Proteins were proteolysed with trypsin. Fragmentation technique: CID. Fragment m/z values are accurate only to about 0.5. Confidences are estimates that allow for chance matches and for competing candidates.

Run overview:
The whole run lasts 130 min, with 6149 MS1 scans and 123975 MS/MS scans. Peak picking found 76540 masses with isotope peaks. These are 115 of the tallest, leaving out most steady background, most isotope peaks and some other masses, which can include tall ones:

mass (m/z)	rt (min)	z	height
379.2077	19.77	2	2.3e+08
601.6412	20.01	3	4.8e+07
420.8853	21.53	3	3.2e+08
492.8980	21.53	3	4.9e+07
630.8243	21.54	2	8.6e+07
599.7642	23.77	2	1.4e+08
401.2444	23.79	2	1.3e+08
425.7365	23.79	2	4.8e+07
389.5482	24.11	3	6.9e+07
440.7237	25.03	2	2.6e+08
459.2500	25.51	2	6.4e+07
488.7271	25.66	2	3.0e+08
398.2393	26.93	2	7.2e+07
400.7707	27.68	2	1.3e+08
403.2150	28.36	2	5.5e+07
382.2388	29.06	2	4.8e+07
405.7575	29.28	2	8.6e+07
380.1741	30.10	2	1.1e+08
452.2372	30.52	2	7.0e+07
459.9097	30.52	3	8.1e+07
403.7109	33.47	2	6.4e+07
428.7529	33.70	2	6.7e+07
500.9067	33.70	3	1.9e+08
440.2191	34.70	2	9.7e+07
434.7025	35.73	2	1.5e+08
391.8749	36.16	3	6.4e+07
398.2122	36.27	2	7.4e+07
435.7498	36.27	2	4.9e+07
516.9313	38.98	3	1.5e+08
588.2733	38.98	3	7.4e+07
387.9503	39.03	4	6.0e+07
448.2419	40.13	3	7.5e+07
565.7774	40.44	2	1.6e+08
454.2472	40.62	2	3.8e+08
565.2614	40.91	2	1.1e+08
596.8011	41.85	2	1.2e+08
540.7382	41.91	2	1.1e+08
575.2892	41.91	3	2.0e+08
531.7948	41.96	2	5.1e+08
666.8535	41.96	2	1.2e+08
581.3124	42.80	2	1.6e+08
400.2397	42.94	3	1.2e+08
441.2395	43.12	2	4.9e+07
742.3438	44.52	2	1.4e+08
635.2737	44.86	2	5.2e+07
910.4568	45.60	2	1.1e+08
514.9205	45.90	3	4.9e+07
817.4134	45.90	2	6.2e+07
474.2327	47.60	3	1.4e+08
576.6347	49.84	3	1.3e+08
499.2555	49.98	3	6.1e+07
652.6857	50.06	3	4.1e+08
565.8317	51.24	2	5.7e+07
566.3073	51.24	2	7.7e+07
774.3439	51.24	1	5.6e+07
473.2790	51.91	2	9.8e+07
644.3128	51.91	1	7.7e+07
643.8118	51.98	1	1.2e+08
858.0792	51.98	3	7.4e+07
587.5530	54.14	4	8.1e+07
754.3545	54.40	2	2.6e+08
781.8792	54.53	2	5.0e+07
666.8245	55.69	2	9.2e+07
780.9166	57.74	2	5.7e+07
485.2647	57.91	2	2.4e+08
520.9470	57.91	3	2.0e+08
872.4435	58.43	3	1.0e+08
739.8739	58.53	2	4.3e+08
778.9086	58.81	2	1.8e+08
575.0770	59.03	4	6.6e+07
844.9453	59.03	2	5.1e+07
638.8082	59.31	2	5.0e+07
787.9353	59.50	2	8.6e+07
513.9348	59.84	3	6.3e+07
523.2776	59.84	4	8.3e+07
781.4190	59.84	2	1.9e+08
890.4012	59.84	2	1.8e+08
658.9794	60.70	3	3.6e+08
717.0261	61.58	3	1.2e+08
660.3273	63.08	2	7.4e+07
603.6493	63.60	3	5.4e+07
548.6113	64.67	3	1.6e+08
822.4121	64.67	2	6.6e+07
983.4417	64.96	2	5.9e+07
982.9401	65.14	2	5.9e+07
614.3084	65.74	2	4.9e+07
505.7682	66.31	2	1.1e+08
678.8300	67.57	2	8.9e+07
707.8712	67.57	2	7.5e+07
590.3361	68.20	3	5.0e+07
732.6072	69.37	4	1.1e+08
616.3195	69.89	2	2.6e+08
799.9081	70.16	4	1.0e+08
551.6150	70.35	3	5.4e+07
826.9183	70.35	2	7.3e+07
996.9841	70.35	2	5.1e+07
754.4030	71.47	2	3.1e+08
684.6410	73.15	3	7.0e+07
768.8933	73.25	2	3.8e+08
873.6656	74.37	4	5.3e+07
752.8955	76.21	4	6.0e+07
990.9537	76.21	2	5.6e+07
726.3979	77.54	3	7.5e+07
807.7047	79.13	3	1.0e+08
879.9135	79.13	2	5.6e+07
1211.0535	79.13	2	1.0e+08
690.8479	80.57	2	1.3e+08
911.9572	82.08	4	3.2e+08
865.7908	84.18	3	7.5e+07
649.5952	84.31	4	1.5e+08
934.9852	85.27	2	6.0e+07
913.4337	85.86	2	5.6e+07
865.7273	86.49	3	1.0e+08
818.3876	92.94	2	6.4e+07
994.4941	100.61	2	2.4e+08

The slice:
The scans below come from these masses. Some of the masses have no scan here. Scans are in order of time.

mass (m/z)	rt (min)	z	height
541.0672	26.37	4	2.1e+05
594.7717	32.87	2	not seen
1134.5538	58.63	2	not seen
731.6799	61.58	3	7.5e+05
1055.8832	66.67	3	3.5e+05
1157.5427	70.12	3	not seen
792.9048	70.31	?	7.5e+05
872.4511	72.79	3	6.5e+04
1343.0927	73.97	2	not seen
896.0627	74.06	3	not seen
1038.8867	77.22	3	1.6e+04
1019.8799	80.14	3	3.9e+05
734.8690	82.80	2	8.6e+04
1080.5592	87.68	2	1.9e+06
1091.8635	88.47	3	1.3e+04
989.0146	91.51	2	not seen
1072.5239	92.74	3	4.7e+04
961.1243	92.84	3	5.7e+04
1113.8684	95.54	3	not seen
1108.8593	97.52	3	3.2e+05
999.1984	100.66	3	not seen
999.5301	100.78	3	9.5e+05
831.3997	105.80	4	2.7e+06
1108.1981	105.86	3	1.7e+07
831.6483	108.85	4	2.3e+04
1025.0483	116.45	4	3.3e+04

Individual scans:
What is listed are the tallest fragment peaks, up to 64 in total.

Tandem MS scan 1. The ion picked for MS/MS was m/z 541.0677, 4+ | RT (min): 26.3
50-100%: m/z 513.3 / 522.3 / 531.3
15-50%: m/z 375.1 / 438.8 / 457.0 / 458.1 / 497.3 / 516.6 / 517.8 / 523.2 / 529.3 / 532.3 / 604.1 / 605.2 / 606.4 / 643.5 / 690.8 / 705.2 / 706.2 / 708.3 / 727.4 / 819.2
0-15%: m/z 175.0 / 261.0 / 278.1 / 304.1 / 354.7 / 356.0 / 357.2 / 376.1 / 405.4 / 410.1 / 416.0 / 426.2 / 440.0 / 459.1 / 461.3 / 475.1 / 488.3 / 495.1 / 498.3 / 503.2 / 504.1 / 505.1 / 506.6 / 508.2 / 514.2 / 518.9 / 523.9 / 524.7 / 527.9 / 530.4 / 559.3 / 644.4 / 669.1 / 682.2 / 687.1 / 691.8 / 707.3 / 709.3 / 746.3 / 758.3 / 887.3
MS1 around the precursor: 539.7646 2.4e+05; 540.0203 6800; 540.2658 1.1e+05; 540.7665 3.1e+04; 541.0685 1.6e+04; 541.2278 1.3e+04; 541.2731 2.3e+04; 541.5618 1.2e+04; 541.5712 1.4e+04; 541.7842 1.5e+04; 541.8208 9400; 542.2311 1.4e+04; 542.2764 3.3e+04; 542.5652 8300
What each peak is: 522.3 y5-H2O, 643.5 b14^2, 727.4 b16^2, 690.8 y15^2, 438.8 y9^2, 708.3 y7, 354.7 y7^2, 709.3 y7+i, 559.3 b12^2
Best candidate: DVKKPAAAPAPAPAPAPAPAKPK
Chance of being right: 99%

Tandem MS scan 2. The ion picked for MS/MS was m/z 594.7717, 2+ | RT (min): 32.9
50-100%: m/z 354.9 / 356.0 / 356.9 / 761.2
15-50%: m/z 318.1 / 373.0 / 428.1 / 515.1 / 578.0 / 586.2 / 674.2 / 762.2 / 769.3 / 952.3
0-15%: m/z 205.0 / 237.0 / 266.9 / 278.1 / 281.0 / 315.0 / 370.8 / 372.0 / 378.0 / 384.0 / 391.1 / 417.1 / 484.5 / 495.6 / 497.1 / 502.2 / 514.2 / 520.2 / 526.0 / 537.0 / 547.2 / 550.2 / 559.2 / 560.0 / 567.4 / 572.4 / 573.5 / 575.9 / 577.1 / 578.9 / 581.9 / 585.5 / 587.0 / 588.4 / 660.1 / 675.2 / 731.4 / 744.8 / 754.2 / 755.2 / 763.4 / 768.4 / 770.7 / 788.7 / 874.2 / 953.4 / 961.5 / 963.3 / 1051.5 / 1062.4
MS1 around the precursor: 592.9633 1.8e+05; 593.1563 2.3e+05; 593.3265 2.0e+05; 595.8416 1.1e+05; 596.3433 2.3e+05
What each peak is: 761.2 y7, 674.2 y6, 515.1 b6, 428.1 b5, 762.2 y7+i, 577.1 y5, 585.5 p-H2O^2, 278.1 y2, 560.0 y5-NH3, 675.2 y6+i, 497.1 b6-H2O, 874.2 y8, 315.0 b4, 559.2 y5-H2O
Best candidate: DGAALSPSPDCR
Chance of being right: 99%

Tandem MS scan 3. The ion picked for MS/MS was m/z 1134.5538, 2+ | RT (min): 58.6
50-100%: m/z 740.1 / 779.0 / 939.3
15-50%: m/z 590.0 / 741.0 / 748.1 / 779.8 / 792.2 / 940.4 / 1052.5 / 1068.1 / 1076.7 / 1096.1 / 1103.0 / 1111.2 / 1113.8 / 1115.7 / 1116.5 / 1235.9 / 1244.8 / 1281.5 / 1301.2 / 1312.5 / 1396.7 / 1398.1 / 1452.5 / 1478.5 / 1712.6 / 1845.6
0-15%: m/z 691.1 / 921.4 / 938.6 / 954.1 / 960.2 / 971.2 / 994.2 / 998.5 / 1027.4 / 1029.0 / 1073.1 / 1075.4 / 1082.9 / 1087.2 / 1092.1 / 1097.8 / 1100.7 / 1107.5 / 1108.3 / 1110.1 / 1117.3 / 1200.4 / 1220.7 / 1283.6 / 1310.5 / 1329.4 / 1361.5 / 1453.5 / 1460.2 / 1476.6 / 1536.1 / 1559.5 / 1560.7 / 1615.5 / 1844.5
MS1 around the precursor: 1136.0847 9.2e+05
What each peak is: 939.3 y9, 792.2 y8, 1052.5 y10, 1712.6 y17, 1452.5 y15, 1281.5 y13, 1312.5 b13-NH3, 590.0 y6, 940.4 y9+i, 1615.5 y16, 1559.5 b15-H2O, 691.1 y7, 1476.6 b14, 1329.4 b13, 1453.5 y15+i, 1560.7 b15-H2O+i, 1027.4 b10-NH3, 921.4 y9-H2O
Best candidate: IVNDNPYGNGTAIFTTN(+0.98)GATAR
Chance of being right: 40%

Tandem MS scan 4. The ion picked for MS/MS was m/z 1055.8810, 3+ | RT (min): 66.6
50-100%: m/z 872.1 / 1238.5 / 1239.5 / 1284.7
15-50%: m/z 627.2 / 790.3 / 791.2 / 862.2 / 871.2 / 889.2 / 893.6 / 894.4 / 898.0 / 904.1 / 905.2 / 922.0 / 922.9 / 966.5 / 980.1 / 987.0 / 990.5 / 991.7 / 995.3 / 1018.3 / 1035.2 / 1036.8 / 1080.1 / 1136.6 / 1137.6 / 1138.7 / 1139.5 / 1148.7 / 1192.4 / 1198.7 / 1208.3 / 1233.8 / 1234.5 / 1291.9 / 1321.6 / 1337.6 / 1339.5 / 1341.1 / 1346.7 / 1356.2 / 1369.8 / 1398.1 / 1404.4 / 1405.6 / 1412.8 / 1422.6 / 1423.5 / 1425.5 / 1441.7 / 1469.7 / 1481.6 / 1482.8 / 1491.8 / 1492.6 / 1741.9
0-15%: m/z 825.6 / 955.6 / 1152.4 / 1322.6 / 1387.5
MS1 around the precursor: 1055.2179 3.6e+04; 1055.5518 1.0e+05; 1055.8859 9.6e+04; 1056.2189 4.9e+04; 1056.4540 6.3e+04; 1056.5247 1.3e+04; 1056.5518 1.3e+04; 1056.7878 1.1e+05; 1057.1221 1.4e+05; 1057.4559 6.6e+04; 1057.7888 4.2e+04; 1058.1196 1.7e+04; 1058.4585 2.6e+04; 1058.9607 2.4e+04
What each peak is: 1238.5 y11, 1239.5 y11+i, 790.3 y7, 1423.5 b13, 1291.9 y24^2, 871.2 y16^2 or b16^2, 1137.6 y10, 1469.7 y27^2, 791.2 y7+i, 922.0 y17^2, 1198.7 y22^2, 990.5 y9, 1741.9 y16, 1482.8 y14+i, 889.2 y8, 1481.6 y14, 1337.6 y12, 627.2 y6
Best candidate: ILLDQGQ(+0.98)THSVETPYGSVTFTVYGTPKPK via the M+1 peak
Chance of being right: 70%
Alternatives: ILLDQ(+0.98)GQTHSVETPYGSVTFTVYGTPKPK via the M+1 peak, 15%

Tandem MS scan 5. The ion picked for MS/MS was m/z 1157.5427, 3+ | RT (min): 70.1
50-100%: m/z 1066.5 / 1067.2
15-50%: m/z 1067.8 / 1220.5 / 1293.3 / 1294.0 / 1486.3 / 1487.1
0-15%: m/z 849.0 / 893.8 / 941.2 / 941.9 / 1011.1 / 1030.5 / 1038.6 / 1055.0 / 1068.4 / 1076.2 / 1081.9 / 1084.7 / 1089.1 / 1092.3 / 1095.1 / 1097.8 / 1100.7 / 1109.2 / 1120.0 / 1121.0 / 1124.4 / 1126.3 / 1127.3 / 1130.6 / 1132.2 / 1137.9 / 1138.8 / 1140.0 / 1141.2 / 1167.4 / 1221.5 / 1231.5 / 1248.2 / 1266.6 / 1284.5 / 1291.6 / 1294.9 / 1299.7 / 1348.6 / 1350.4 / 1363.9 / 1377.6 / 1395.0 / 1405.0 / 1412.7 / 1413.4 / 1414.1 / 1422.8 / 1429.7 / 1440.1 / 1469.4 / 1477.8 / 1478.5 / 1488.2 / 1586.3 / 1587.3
What each peak is: 1066.5 y18-H2O^2, 1486.3 y25^2, 1220.5 b21^2 or y21^2, 1100.7 y28^3, 1348.6 y23^2, 1126.3 y19^2, 1586.3 y27^2, 1412.7 y24^2, 1167.4 y10, 1011.1 y17^2
Best candidate: GLQSIFQEQGMTESVHTWQDHGYLATYTNK via the M+1 peak
Chance of being right: 85%

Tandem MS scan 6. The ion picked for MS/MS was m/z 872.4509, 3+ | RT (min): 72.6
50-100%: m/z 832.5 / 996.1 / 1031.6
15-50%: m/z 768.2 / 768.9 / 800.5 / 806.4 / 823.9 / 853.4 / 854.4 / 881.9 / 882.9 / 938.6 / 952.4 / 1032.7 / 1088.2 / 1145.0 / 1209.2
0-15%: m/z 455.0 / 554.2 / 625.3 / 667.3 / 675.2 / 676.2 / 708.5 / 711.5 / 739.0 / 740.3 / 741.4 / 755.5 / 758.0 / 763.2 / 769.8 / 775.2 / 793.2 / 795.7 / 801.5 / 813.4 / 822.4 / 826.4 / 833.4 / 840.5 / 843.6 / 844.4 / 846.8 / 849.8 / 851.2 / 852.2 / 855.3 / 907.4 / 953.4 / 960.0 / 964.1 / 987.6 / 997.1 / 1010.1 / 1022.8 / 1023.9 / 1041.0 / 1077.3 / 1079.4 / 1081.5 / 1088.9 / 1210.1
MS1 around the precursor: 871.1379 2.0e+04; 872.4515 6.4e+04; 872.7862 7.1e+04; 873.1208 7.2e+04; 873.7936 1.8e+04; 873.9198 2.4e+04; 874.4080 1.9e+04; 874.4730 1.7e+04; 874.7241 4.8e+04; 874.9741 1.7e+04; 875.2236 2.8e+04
What each peak is: 1031.6 y18^2, 996.1 y17^2, 832.5 y14^2, 881.9 y15^2, 768.2 y13^2, 853.4 b8, 1209.2 y21^2, 1088.2 y19^2, 938.6 y16^2, 952.4 b9, 1145.0 y20^2, 854.4 b8+i, 806.4 b15^2 or y21^3, 953.4 b9+i, 667.3 y11^2, 625.3 b6, 740.3 b7, 554.2 b5, 907.4 b17^2
Best candidate: VVELLADIVQN(+0.98)SSLEDSQIEKER
Chance of being right: 40%
Alternatives: VVELLADIVQ(+0.98)NSSLEDSQIEKER, 35%; VVELLADIVQNSSLEDSQ(+0.98)IEKER, 10%
Localization is not certain.

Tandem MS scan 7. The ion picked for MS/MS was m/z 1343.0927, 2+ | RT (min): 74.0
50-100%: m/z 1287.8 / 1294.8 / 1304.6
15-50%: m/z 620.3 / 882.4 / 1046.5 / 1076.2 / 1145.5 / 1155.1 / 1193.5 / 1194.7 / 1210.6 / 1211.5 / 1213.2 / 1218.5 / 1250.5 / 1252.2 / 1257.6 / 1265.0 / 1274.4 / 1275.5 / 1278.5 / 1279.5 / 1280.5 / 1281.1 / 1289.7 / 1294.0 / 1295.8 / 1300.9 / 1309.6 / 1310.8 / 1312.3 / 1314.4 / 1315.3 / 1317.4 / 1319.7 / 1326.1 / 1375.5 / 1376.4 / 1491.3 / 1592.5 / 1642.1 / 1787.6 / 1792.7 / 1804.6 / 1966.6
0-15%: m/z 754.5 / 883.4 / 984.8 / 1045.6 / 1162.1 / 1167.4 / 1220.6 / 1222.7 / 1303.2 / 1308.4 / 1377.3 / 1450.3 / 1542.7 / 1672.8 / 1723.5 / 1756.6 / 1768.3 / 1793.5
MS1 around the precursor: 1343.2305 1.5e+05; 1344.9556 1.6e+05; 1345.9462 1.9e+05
What each peak is: 1309.6 b11, 882.4 y8, 1310.8 b11+i, 620.3 y6, 1592.5 y14, 1792.7 y16, 883.4 y8+i, 1045.6 y9, 1793.5 y16+i
Best candidate: IMFINNC(+57.02)SLTDDSEYYVTAGDEK
Chance of being right: 90%

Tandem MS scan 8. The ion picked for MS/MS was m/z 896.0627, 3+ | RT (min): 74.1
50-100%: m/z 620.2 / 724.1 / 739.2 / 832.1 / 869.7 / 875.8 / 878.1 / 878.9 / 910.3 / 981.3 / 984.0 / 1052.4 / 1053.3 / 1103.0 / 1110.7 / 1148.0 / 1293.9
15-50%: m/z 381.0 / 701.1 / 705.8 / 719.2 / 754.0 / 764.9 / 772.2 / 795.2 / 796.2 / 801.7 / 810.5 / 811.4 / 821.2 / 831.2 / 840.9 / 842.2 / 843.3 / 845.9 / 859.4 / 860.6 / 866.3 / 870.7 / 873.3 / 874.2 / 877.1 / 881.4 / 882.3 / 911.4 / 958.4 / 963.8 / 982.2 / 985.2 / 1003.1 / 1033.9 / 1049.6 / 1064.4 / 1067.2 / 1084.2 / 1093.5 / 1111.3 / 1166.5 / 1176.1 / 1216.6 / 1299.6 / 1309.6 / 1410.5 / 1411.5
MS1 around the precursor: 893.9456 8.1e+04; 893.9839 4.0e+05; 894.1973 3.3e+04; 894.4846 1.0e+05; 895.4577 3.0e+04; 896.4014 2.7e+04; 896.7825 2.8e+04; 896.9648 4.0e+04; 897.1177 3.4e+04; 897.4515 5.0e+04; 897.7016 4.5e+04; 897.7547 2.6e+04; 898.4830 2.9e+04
What each peak is: 620.2 y6, 984.0 b16^2, 719.2 y7, 1093.5 b9, 1033.9 y18^2 or b17^2, 1309.6 b11, 821.2 b14^2, 1084.2 b18^2
Best candidate: IMFINNC(+57.02)SLTDDSEYYVTAGDEK via the M+1 peak
Chance of being right: 65%

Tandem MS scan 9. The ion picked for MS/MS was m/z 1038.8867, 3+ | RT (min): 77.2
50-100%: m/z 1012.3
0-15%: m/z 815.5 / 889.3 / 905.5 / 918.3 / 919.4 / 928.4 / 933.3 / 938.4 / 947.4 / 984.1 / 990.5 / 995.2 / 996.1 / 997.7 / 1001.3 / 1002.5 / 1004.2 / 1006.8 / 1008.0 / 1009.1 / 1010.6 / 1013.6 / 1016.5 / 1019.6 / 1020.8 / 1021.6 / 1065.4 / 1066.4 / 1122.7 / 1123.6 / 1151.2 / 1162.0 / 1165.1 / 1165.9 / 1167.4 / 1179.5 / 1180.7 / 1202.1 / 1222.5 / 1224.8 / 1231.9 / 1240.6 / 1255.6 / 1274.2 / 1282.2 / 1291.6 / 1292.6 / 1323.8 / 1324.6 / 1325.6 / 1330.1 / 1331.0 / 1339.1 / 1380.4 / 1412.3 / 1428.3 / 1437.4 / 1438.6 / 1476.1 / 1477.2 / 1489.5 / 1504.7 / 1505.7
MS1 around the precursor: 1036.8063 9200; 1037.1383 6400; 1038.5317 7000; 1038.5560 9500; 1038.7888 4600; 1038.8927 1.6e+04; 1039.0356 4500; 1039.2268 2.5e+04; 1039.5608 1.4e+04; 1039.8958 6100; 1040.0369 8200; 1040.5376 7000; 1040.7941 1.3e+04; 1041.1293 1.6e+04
What each peak is: 1437.4 y25^2, 1179.5 y9, 1066.4 y8
Best candidate: QLLLTADDRVNPC(+57.02)IGGVILFHETLYEK
Chance of being right: 98%

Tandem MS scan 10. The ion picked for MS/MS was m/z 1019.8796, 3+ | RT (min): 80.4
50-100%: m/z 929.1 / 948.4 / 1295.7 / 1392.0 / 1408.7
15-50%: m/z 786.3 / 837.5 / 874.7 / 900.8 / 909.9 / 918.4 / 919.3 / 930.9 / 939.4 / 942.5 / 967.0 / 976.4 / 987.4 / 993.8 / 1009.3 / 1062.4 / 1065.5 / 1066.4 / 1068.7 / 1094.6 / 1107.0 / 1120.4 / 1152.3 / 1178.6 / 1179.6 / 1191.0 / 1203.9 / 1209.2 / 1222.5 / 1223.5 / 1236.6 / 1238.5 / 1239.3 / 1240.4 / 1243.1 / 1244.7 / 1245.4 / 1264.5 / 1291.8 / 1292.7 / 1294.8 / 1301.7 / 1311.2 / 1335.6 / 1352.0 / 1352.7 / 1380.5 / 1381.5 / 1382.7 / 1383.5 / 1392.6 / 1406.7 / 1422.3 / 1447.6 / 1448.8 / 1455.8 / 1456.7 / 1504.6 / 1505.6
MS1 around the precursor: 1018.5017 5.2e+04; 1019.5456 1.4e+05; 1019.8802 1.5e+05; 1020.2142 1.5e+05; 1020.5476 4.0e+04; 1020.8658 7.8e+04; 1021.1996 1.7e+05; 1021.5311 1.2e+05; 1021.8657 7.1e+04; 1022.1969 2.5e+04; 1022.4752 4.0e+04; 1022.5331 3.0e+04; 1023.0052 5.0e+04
What each peak is: 1392.0 b25^2 or y11, 1295.7 y23^2, 1408.7 y25^2, 1292.7 y10, 1352.0 y24^2, 1094.6 y19^2, 909.9 y16^2, 1505.6 y13, 1152.3 y20^2, 967.0 y17^2
Best candidate: QLLLTADDRVNPCIGGVILFHETLYEK
Chance of being right: 99%

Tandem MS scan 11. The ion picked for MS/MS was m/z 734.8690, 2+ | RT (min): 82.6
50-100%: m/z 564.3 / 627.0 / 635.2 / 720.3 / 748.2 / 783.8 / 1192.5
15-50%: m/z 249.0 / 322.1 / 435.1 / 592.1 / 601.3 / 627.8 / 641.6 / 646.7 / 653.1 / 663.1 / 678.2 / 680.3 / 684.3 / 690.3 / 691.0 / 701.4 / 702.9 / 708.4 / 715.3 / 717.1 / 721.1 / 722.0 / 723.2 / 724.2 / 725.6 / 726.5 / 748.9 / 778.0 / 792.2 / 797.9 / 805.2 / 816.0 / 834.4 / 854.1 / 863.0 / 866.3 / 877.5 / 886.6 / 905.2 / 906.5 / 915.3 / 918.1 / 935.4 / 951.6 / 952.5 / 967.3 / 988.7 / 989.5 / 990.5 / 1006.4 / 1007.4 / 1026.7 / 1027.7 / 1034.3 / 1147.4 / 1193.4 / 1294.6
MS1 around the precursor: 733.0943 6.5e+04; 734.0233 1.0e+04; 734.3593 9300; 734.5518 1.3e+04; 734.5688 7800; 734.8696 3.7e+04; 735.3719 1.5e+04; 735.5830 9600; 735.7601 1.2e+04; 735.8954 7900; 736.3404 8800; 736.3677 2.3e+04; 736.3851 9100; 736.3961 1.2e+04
What each peak is: 1192.5 y10, 635.2 y5, 748.2 y6, 564.3 y4, 725.6 p-H2O^2, 834.4 b7, 1034.3 b9, 1193.4 y10+i, 877.5 y7, 1006.4 y8, 1147.4 b10, 249.0 a2, 322.1 y2, 905.2 b8, 592.1 b5, 1294.6 b11, 435.1 y3, 1007.4 y8+i
Best candidate: YIDAEELAEIFR
Chance of being right: 99%

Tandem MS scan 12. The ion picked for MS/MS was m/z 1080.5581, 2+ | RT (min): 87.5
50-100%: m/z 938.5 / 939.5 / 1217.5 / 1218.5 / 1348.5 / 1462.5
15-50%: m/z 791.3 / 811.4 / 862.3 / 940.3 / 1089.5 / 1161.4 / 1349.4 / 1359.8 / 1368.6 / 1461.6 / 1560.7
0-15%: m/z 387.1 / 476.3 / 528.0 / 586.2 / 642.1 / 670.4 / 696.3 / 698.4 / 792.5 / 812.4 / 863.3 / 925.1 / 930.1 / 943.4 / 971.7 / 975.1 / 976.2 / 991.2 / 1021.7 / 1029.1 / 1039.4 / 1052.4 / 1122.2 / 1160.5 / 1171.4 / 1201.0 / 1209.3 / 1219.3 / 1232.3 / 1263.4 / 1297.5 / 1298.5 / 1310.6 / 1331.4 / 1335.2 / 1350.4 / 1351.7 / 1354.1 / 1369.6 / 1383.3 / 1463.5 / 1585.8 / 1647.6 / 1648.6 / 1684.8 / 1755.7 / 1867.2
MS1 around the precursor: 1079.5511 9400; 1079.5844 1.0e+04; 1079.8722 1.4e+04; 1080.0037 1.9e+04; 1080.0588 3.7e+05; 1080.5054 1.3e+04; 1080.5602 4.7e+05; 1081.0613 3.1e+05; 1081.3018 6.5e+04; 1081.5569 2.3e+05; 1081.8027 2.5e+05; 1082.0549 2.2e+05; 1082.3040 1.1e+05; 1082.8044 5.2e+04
What each peak is: 938.5 y18^2, 1348.5 y13, 1217.5 y12, 1461.6 y14, 1349.4 y13+i, 791.3 y7, 1089.5 y10, 811.4 b8, 862.3 y8, 1560.7 y15, 1368.6 b14, 476.3 y4, 1369.6 b14+i, 792.5 y7+i, 1351.7 b14-NH3, 1648.6 y16+i, 1297.5 b13, 1647.6 y16, 812.4 b8+i, 1298.5 b13+i, 1052.4 b11-H2O, 670.4 a7, 698.4 b7, 1160.5 y11, 863.3 y8+i, 1331.4 y13-NH3, 387.1 y3-H2O
Best candidate: LGIPMSVLMGANIASEVAEEK via the M+1 peak
Chance of being right: 90%

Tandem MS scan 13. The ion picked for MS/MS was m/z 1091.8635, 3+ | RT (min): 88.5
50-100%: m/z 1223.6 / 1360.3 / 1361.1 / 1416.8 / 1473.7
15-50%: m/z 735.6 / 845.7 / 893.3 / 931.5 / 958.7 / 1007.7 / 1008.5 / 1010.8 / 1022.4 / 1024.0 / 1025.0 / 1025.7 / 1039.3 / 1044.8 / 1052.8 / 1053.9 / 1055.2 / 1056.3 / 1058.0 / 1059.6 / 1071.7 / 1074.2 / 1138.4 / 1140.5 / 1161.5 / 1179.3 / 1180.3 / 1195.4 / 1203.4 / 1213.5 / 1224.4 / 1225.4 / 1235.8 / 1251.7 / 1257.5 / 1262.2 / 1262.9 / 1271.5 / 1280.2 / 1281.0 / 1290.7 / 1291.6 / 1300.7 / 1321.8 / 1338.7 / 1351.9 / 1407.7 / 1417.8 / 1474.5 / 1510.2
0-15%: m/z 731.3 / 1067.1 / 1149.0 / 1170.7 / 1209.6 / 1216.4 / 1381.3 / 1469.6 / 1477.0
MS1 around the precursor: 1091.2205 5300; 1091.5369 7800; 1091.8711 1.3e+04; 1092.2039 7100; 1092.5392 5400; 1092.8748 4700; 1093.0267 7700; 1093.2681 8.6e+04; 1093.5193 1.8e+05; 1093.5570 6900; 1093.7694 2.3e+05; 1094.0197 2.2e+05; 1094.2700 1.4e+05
What each peak is: 1360.3 y25^2, 1223.6 y23^2, 1416.8 y26^2, 1473.7 y27^2, 1280.2 y24^2, 1025.0 y19^2, 1058.0 b21^2, 1140.5 y10-H2O, 1195.4 y22^2, 1071.7 y9
Best candidate: AAIANLC(+57.02)IGDLITAIDGEDTSSMTHLEAQNK via the M+1 peak
Chance of being right: 85%

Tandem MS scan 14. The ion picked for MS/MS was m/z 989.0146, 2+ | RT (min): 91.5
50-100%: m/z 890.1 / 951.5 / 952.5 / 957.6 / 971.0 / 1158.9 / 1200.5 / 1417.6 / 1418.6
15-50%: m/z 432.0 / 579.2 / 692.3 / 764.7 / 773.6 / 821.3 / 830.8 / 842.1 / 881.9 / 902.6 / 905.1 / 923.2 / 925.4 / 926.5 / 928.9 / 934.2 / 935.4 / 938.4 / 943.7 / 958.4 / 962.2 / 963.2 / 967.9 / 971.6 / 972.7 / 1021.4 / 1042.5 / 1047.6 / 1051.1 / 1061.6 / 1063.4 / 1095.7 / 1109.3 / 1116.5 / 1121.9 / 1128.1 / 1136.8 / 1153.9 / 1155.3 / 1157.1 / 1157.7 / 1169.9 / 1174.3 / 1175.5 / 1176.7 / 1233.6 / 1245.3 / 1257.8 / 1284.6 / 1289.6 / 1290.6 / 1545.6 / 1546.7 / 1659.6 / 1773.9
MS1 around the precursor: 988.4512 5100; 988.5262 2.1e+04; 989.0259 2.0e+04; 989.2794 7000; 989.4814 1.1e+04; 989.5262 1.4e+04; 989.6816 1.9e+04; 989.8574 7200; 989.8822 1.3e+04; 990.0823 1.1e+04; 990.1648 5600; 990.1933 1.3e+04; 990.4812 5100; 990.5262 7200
What each peak is: 1417.6 y13, 1418.6 y13+i, 1545.6 y14, 692.3 y6, 1284.6 b12, 821.3 y7, 1289.6 y11, 1290.6 y11+i, 938.4 y17^2, 1546.7 y14+i, 579.2 y5, 928.9 y17-H2O^2, 773.6 y14^2, 1042.5 b10, 432.0 y4, 1047.6 y9, 1659.6 b15
Best candidate: TSEIQGANQLLELFDLGK via the M+1 peak
Chance of being right: 85%

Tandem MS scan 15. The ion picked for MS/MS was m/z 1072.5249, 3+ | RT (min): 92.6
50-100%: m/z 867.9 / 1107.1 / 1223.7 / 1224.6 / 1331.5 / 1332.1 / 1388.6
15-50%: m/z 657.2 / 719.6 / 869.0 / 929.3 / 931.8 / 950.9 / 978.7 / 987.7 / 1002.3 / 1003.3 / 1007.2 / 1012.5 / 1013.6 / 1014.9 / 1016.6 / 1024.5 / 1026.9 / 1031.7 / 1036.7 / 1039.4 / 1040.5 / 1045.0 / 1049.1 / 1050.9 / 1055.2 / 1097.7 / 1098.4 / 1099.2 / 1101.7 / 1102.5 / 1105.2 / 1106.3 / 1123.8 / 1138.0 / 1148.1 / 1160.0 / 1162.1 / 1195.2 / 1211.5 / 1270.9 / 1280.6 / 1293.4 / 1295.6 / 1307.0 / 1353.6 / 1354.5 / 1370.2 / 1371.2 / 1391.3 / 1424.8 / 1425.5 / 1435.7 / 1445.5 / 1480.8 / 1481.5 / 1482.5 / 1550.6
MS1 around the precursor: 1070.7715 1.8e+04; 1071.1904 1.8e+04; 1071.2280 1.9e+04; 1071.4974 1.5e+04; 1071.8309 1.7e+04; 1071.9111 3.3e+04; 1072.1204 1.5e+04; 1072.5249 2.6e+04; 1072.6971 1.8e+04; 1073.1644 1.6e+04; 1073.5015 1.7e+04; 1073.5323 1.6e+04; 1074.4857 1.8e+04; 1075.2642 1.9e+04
What each peak is: 1223.7 y23^2, 1331.5 y25^2, 1388.6 y26^2, 1195.2 y22^2, 1280.6 y24^2, 1445.5 y27^2, 1480.8 y28^2, 1024.5 y19^2, 987.7 y28^3, 1049.1 y30^3, 657.2 b7
Best candidate: AAIANLCIGDLITAIDGEDTSSMTHLEAQNK
Chance of being right: 90%

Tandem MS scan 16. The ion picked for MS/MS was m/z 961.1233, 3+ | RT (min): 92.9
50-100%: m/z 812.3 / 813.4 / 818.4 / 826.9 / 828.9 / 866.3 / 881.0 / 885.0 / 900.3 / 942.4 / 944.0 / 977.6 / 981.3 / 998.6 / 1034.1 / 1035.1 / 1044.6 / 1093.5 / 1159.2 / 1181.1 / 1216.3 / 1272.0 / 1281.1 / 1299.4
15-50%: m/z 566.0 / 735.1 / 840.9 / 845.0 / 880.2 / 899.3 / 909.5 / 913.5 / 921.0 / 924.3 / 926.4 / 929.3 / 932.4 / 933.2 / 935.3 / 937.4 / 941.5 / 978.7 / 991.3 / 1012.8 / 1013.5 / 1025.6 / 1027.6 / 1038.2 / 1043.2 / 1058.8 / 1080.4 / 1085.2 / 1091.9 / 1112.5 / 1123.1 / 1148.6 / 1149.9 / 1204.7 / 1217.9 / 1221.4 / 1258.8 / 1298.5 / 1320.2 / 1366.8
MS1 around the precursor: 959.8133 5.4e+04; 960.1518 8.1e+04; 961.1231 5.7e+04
What each peak is: 813.4 b7, 981.3 y8, 828.9 y15^2, 1080.4 y9, 926.4 b8, 1091.9 y20^2, 1123.1 b21^2, 1112.5 b10
Best candidate: LQELESLIAN(+0.98)LGTGDDMVTDQAFEDR
Chance of being right: 45%
Alternatives: LQELESLIANLGTGDDMVTDQAFEDR via the M+1 peak, 35%; LQ(+0.98)ELESLIANLGTGDDMVTDQAFEDR, 5%

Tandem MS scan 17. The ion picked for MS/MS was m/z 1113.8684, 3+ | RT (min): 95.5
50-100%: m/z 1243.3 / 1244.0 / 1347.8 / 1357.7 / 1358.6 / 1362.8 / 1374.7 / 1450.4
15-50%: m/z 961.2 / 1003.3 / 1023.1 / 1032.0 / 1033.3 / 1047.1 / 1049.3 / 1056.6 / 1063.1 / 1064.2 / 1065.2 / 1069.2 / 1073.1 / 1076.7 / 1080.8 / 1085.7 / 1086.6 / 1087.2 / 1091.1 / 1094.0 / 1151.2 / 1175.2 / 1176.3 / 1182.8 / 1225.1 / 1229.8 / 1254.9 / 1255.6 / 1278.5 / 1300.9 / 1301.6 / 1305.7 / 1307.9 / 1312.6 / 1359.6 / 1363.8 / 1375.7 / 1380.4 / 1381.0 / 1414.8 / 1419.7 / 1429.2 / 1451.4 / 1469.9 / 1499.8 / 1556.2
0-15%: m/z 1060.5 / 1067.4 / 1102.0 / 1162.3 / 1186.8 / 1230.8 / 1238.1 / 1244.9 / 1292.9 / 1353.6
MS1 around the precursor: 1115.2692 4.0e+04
What each peak is: 1358.6 y22^2, 1450.4 y24^2, 1244.0 y20^2, 1499.8 y25^2, 1414.8 y23^2, 1300.9 y21^2, 1065.2 y17^2, 1556.2 y26^2
Best candidate: VEIVAINDPFIDLN(+0.98)YM(+15.99)VYMFQYDSTHGK
Chance of being right: 20%
Alternatives: VEIVAIN(+0.98)DPFIDLNYM(+15.99)VYMFQYDSTHGK, 10%; VEIVAINDPFIDLNYM(+15.99)VYMFQ(+0.98)YDSTHGK, 10%; VEIVAINDPFIDLNYM(+15.99)VYMFQYDSTHGK via the M+1 peak, 10%

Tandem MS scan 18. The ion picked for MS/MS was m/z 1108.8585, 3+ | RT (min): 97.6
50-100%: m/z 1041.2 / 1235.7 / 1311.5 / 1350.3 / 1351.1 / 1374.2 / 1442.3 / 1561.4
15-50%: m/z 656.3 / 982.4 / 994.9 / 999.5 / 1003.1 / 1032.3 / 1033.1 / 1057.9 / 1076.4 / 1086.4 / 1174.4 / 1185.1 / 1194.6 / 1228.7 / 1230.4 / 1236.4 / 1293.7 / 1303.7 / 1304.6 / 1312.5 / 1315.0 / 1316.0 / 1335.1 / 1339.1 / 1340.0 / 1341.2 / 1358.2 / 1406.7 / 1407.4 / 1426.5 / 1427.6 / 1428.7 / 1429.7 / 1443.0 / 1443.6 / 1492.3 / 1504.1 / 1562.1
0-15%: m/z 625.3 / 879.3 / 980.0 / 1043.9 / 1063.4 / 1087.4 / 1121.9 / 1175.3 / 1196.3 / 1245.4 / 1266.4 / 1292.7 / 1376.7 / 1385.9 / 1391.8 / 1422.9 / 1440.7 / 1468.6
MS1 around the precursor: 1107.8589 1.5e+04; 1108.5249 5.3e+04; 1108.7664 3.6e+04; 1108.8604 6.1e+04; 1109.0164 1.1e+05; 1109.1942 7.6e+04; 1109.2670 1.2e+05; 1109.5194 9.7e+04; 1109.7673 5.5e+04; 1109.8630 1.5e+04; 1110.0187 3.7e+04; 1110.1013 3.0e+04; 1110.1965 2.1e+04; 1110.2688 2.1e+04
What each peak is: 1350.3 y22^2, 1235.7 y20^2, 1442.3 y24^2, 1406.7 y23^2, 1194.6 b11-NH3, 994.9 y25^3, 999.5 y16^2, 1121.9 b19^2, 625.3 b6, 1376.7 y11
Best candidate: VEIVAINDPFIDLN(+0.98)YMVYMFQYDSTHGK via the M+1 peak
Chance of being right: 65%
Alternatives: VEIVAINDPFIDLNYMVYMFQ(+0.98)YDSTHGK via the M+1 peak, 10%; VEIVAIN(+0.98)DPFIDLN(+0.98)YMVYMFQYDSTHGK, 5%

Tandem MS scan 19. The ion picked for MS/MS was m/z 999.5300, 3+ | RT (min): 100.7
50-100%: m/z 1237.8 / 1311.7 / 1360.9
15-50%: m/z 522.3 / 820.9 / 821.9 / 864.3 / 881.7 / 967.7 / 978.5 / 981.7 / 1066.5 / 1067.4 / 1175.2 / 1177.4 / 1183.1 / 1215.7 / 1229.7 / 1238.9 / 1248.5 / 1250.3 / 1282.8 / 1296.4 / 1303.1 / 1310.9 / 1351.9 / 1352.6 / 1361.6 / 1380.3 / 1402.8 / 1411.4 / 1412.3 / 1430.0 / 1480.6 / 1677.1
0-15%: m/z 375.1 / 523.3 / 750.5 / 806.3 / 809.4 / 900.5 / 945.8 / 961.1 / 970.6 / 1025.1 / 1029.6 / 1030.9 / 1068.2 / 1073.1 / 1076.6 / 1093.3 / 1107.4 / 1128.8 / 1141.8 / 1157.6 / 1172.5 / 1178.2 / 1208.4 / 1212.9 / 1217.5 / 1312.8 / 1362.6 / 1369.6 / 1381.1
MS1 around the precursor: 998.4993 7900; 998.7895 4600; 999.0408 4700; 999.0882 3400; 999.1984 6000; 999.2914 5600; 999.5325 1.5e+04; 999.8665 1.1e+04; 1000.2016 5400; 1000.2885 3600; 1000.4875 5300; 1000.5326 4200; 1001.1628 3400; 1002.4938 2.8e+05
What each peak is: 1237.8 b22^2, 1311.7 b23^2, 1360.9 b24^2, 1361.6 y12-H2O, 864.3 y7, 1480.6 y13, 1411.4 b25^2, 1351.9 b24-H2O^2 or b12-NH3, 522.3 y4, 1066.5 b19^2, 1362.6 y12-H2O+i, 945.8 b17^2, 375.1 y3, 1208.4 y21^2, 809.4 b14^2
Best candidate: KLQPNLYVVAELFTGSEELDNIFVTR via the M+1 peak
Chance of being right: 45%
Alternatives: KLQPN(+0.98)LYVVAELFTGSEELDNIFVTR, 15%; KLQ(+0.98)PNLYVVAELFTGSEELDNIFVTR, 15%; KLQPNLYVVAELFTGSEELDN(+0.98)IFVTR, 15%

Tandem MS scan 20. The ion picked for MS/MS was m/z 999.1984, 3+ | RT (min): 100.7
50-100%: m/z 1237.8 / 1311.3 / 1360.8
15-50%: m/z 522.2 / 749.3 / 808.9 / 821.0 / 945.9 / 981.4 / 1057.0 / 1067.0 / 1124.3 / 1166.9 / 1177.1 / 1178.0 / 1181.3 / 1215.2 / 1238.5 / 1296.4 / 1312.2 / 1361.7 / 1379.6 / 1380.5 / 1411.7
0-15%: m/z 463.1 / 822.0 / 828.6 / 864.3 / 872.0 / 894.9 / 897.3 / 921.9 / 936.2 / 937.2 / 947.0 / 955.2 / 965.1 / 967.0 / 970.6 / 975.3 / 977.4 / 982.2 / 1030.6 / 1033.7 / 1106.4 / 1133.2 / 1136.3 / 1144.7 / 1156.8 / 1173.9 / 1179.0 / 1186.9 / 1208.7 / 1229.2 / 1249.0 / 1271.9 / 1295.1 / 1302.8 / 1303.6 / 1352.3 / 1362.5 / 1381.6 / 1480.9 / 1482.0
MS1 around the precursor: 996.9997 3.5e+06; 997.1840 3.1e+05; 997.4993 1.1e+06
What each peak is: 1237.8 b22^2, 1360.8 b24^2, 1311.3 b23^2, 522.2 y4, 1124.3 b20^2, 1411.7 b25^2, 1238.5 b11-NH3, 808.9 b14^2, 1379.6 y12, 1181.3 b21^2, 1067.0 b19^2, 749.3 y6, 945.9 b17^2, 1380.5 y12+i, 828.6 b15-H2O^2, 864.3 y7, 977.4 y8, 1106.4 y9, 872.0 b16-H2O^2, 1362.5 y12-NH3, 1482.0 y13+i, 1480.9 y13
Best candidate: KLQPNLYVVAELFTGSEELDNIFVTR
Chance of being right: 90%

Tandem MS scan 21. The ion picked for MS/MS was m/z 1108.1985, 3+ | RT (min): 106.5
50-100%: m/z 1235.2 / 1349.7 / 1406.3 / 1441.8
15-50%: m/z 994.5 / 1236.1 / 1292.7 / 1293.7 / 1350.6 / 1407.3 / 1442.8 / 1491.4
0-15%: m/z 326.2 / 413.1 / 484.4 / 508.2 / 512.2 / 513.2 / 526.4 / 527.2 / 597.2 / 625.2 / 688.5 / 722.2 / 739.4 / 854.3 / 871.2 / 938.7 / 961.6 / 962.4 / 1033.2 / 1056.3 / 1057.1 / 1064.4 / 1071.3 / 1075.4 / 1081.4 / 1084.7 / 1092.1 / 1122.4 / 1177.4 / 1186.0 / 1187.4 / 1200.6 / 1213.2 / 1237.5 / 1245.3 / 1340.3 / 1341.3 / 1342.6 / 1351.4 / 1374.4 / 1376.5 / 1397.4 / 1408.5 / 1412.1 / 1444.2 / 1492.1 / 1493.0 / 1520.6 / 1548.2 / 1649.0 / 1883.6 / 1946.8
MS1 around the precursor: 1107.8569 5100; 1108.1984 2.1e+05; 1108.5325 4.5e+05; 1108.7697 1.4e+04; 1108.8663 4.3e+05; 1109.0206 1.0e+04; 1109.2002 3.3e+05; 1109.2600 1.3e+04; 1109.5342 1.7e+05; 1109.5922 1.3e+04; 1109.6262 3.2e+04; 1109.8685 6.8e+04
What each peak is: 1349.7 y22^2, 1235.2 y20^2, 1441.8 y24^2, 1406.3 y23^2, 1292.7 y21^2, 1491.4 y25^2, 994.5 y25^3, 625.2 b6, 854.3 b8, 1376.5 y11, 1064.4 y9-H2O, 739.4 b7, 961.6 y24^3, 484.4 a5
Best candidate: VEIVAINDPFIDLNYMVYMFQYDSTHGK
Chance of being right: 90%

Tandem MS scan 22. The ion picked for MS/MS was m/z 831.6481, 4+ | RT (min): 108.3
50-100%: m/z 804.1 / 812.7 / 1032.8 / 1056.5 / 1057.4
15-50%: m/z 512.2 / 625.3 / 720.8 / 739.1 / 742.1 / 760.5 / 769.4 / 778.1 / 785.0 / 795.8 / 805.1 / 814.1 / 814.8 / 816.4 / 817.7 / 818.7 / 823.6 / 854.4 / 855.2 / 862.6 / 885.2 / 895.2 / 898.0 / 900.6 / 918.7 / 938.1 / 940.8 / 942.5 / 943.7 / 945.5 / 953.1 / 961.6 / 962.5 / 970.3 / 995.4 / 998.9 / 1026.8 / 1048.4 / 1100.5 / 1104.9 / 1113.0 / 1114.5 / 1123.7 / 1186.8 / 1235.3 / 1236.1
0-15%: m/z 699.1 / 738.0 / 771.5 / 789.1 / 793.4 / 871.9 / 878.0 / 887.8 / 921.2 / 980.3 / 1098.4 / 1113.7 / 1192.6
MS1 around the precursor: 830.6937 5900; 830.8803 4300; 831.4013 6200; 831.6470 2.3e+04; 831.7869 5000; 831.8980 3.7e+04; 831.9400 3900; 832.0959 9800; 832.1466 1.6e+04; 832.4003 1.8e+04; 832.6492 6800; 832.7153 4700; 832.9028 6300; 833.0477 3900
What each peak is: 804.1 y13^2, 1056.5 y17^2, 1113.0 y18^2, 942.5 y15^2, 938.1 y23^3, 625.3 b6, 1186.8 y19^2, 854.4 b8, 512.2 b5 or y5-NH3, 998.9 y16^2, 1235.3 y20^2, 1098.4 b10
Best candidate: VEIVAINDPFIDLNYMVYMFQYDSTHGK via the M+1 peak
Chance of being right: 70%
Alternatives: VEIVAIN(+0.98)DPFIDLNYMVYMFQYDSTHGK, 15%

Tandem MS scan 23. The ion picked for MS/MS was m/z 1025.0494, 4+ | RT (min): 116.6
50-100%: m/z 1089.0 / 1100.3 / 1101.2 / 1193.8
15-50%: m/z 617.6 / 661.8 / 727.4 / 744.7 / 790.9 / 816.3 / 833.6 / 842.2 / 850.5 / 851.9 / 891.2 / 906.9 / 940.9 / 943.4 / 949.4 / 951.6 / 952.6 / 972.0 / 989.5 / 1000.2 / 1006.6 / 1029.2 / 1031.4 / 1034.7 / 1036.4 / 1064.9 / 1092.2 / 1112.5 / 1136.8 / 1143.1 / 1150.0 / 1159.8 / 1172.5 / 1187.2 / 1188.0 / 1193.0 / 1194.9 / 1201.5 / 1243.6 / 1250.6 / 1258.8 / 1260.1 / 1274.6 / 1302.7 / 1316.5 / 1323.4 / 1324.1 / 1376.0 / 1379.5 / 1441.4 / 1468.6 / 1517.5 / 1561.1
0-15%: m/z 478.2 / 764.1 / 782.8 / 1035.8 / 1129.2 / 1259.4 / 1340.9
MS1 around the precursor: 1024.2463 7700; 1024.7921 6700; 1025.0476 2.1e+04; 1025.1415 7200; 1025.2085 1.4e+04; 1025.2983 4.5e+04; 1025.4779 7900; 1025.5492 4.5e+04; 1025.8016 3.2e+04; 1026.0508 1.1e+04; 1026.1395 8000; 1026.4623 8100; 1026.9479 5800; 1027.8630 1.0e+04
What each peak is: 1100.3 y20^2, 1150.0 y21^2, 1258.8 y23^2, 1193.0 y22^2, 790.9 b14^2, 744.7 y14^2, 1274.6 y35^3, 949.4 b17^2, 989.5 y9, 1323.4 y24^2 or y36^3, 972.0 y18^2, 850.5 y16^2, 478.2 y4
Best candidate: QFAPIHAEAPEFIEMSVEQEILVTGIKVVDLLAPYAK via the M+1 peak
Chance of being right: 85%

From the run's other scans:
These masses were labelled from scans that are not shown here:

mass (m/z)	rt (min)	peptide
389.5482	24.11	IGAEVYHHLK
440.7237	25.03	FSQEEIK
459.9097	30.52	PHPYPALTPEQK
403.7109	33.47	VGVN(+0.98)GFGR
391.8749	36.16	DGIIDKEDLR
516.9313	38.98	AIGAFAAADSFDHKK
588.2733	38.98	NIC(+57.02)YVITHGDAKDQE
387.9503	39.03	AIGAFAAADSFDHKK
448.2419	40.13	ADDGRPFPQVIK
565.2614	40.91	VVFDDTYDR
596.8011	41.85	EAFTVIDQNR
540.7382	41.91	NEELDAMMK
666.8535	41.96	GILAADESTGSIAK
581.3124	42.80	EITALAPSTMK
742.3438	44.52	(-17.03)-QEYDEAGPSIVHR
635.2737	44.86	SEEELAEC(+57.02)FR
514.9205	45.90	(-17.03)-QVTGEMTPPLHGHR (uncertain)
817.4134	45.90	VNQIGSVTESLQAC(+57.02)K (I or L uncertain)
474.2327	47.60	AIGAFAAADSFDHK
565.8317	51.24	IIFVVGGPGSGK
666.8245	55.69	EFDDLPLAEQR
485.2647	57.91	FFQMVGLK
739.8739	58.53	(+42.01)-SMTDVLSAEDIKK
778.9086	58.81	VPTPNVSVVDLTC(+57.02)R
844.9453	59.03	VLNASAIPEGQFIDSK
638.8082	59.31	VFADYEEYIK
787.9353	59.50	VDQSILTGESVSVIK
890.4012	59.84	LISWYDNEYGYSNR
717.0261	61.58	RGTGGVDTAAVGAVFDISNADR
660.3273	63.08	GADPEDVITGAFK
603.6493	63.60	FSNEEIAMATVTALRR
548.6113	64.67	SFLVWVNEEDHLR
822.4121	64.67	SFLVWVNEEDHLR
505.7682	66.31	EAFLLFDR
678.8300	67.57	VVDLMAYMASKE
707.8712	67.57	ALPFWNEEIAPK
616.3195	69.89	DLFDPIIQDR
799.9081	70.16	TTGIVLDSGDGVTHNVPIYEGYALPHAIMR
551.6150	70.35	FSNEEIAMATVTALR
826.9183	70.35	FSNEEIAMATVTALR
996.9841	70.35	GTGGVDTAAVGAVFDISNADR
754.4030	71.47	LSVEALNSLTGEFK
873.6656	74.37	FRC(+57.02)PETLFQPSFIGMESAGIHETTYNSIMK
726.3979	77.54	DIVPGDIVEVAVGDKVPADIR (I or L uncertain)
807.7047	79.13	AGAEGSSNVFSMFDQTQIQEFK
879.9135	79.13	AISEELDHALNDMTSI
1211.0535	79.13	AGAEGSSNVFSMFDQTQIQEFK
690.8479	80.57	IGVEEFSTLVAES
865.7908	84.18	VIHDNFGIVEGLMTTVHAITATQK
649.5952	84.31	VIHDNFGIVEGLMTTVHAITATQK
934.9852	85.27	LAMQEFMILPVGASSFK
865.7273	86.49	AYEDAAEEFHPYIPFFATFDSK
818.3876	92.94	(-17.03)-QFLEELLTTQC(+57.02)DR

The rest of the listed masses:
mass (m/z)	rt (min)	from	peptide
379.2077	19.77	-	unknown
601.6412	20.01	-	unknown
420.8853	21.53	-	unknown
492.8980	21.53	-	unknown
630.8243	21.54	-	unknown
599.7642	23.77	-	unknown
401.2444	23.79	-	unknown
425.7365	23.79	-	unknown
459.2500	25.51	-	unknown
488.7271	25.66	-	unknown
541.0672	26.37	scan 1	DVKKPAAAPAPAPAPAPAPAKPK
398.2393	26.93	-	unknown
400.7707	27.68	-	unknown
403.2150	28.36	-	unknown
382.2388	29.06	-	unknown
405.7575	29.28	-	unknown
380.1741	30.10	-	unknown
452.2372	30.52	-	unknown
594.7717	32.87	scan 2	DGAALSPSPDCR
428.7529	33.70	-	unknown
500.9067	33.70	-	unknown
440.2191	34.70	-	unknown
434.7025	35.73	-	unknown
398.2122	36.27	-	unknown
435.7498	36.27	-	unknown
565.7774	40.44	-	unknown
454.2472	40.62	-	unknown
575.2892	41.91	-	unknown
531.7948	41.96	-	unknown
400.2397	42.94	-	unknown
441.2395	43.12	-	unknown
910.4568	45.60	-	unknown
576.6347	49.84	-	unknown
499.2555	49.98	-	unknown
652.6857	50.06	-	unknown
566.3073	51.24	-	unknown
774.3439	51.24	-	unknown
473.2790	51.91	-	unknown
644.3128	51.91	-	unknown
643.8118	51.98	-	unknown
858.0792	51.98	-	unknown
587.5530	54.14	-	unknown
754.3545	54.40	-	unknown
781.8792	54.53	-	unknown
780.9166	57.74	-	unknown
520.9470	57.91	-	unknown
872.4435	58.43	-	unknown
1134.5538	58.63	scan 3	IVNDNPYGNGTAIFTTN(+0.98)GATAR (only a guess)
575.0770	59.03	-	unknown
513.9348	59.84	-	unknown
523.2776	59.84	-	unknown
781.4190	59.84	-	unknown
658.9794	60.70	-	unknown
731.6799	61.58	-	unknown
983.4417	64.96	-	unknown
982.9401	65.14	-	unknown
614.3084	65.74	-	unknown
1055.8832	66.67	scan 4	ILLDQGQ(+0.98)THSVETPYGSVTFTVYGTPKPK via the M+1 peak (uncertain)
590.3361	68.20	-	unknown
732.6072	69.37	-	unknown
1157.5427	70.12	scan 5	GLQSIFQEQGMTESVHTWQDHGYLATYTNK via the M+1 peak
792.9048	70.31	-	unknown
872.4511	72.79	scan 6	VVELLADIVQN(+0.98)SSLEDSQIEKER (site uncertain)
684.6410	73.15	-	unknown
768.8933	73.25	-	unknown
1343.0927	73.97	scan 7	IMFINNC(+57.02)SLTDDSEYYVTAGDEK
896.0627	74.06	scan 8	IMFINNC(+57.02)SLTDDSEYYVTAGDEK via the M+1 peak (uncertain)
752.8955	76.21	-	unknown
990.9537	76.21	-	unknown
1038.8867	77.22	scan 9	QLLLTADDRVNPC(+57.02)IGGVILFHETLYEK
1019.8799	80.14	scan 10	QLLLTADDRVNPCIGGVILFHETLYEK
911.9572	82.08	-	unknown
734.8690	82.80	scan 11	YIDAEELAEIFR
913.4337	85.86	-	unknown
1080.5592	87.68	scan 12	LGIPMSVLMGANIASEVAEEK via the M+1 peak
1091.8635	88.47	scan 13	AAIANLC(+57.02)IGDLITAIDGEDTSSMTHLEAQNK via the M+1 peak
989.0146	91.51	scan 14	TSEIQGANQLLELFDLGK via the M+1 peak
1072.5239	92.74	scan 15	AAIANLCIGDLITAIDGEDTSSMTHLEAQNK
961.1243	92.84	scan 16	LQELESLIAN(+0.98)LGTGDDMVTDQAFEDR (modification uncertain)
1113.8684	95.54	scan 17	VEIVAINDPFIDLN(+0.98)YM(+15.99)VYMFQYDSTHGK (only a guess)
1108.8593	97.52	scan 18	VEIVAINDPFIDLN(+0.98)YMVYMFQYDSTHGK via the M+1 peak (modification uncertain)
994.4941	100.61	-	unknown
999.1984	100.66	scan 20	KLQPNLYVVAELFTGSEELDNIFVTR
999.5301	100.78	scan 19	KLQPNLYVVAELFTGSEELDNIFVTR via the M+1 peak (modification uncertain)
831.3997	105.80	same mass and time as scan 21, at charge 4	VEIVAINDPFIDLNYMVYMFQYDSTHGK
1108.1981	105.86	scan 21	VEIVAINDPFIDLNYMVYMFQYDSTHGK
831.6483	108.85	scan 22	VEIVAINDPFIDLNYMVYMFQYDSTHGK via the M+1 peak (modification uncertain)
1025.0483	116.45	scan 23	QFAPIHAEAPEFIEMSVEQEILVTGIKVVDLLAPYAK via the M+1 peak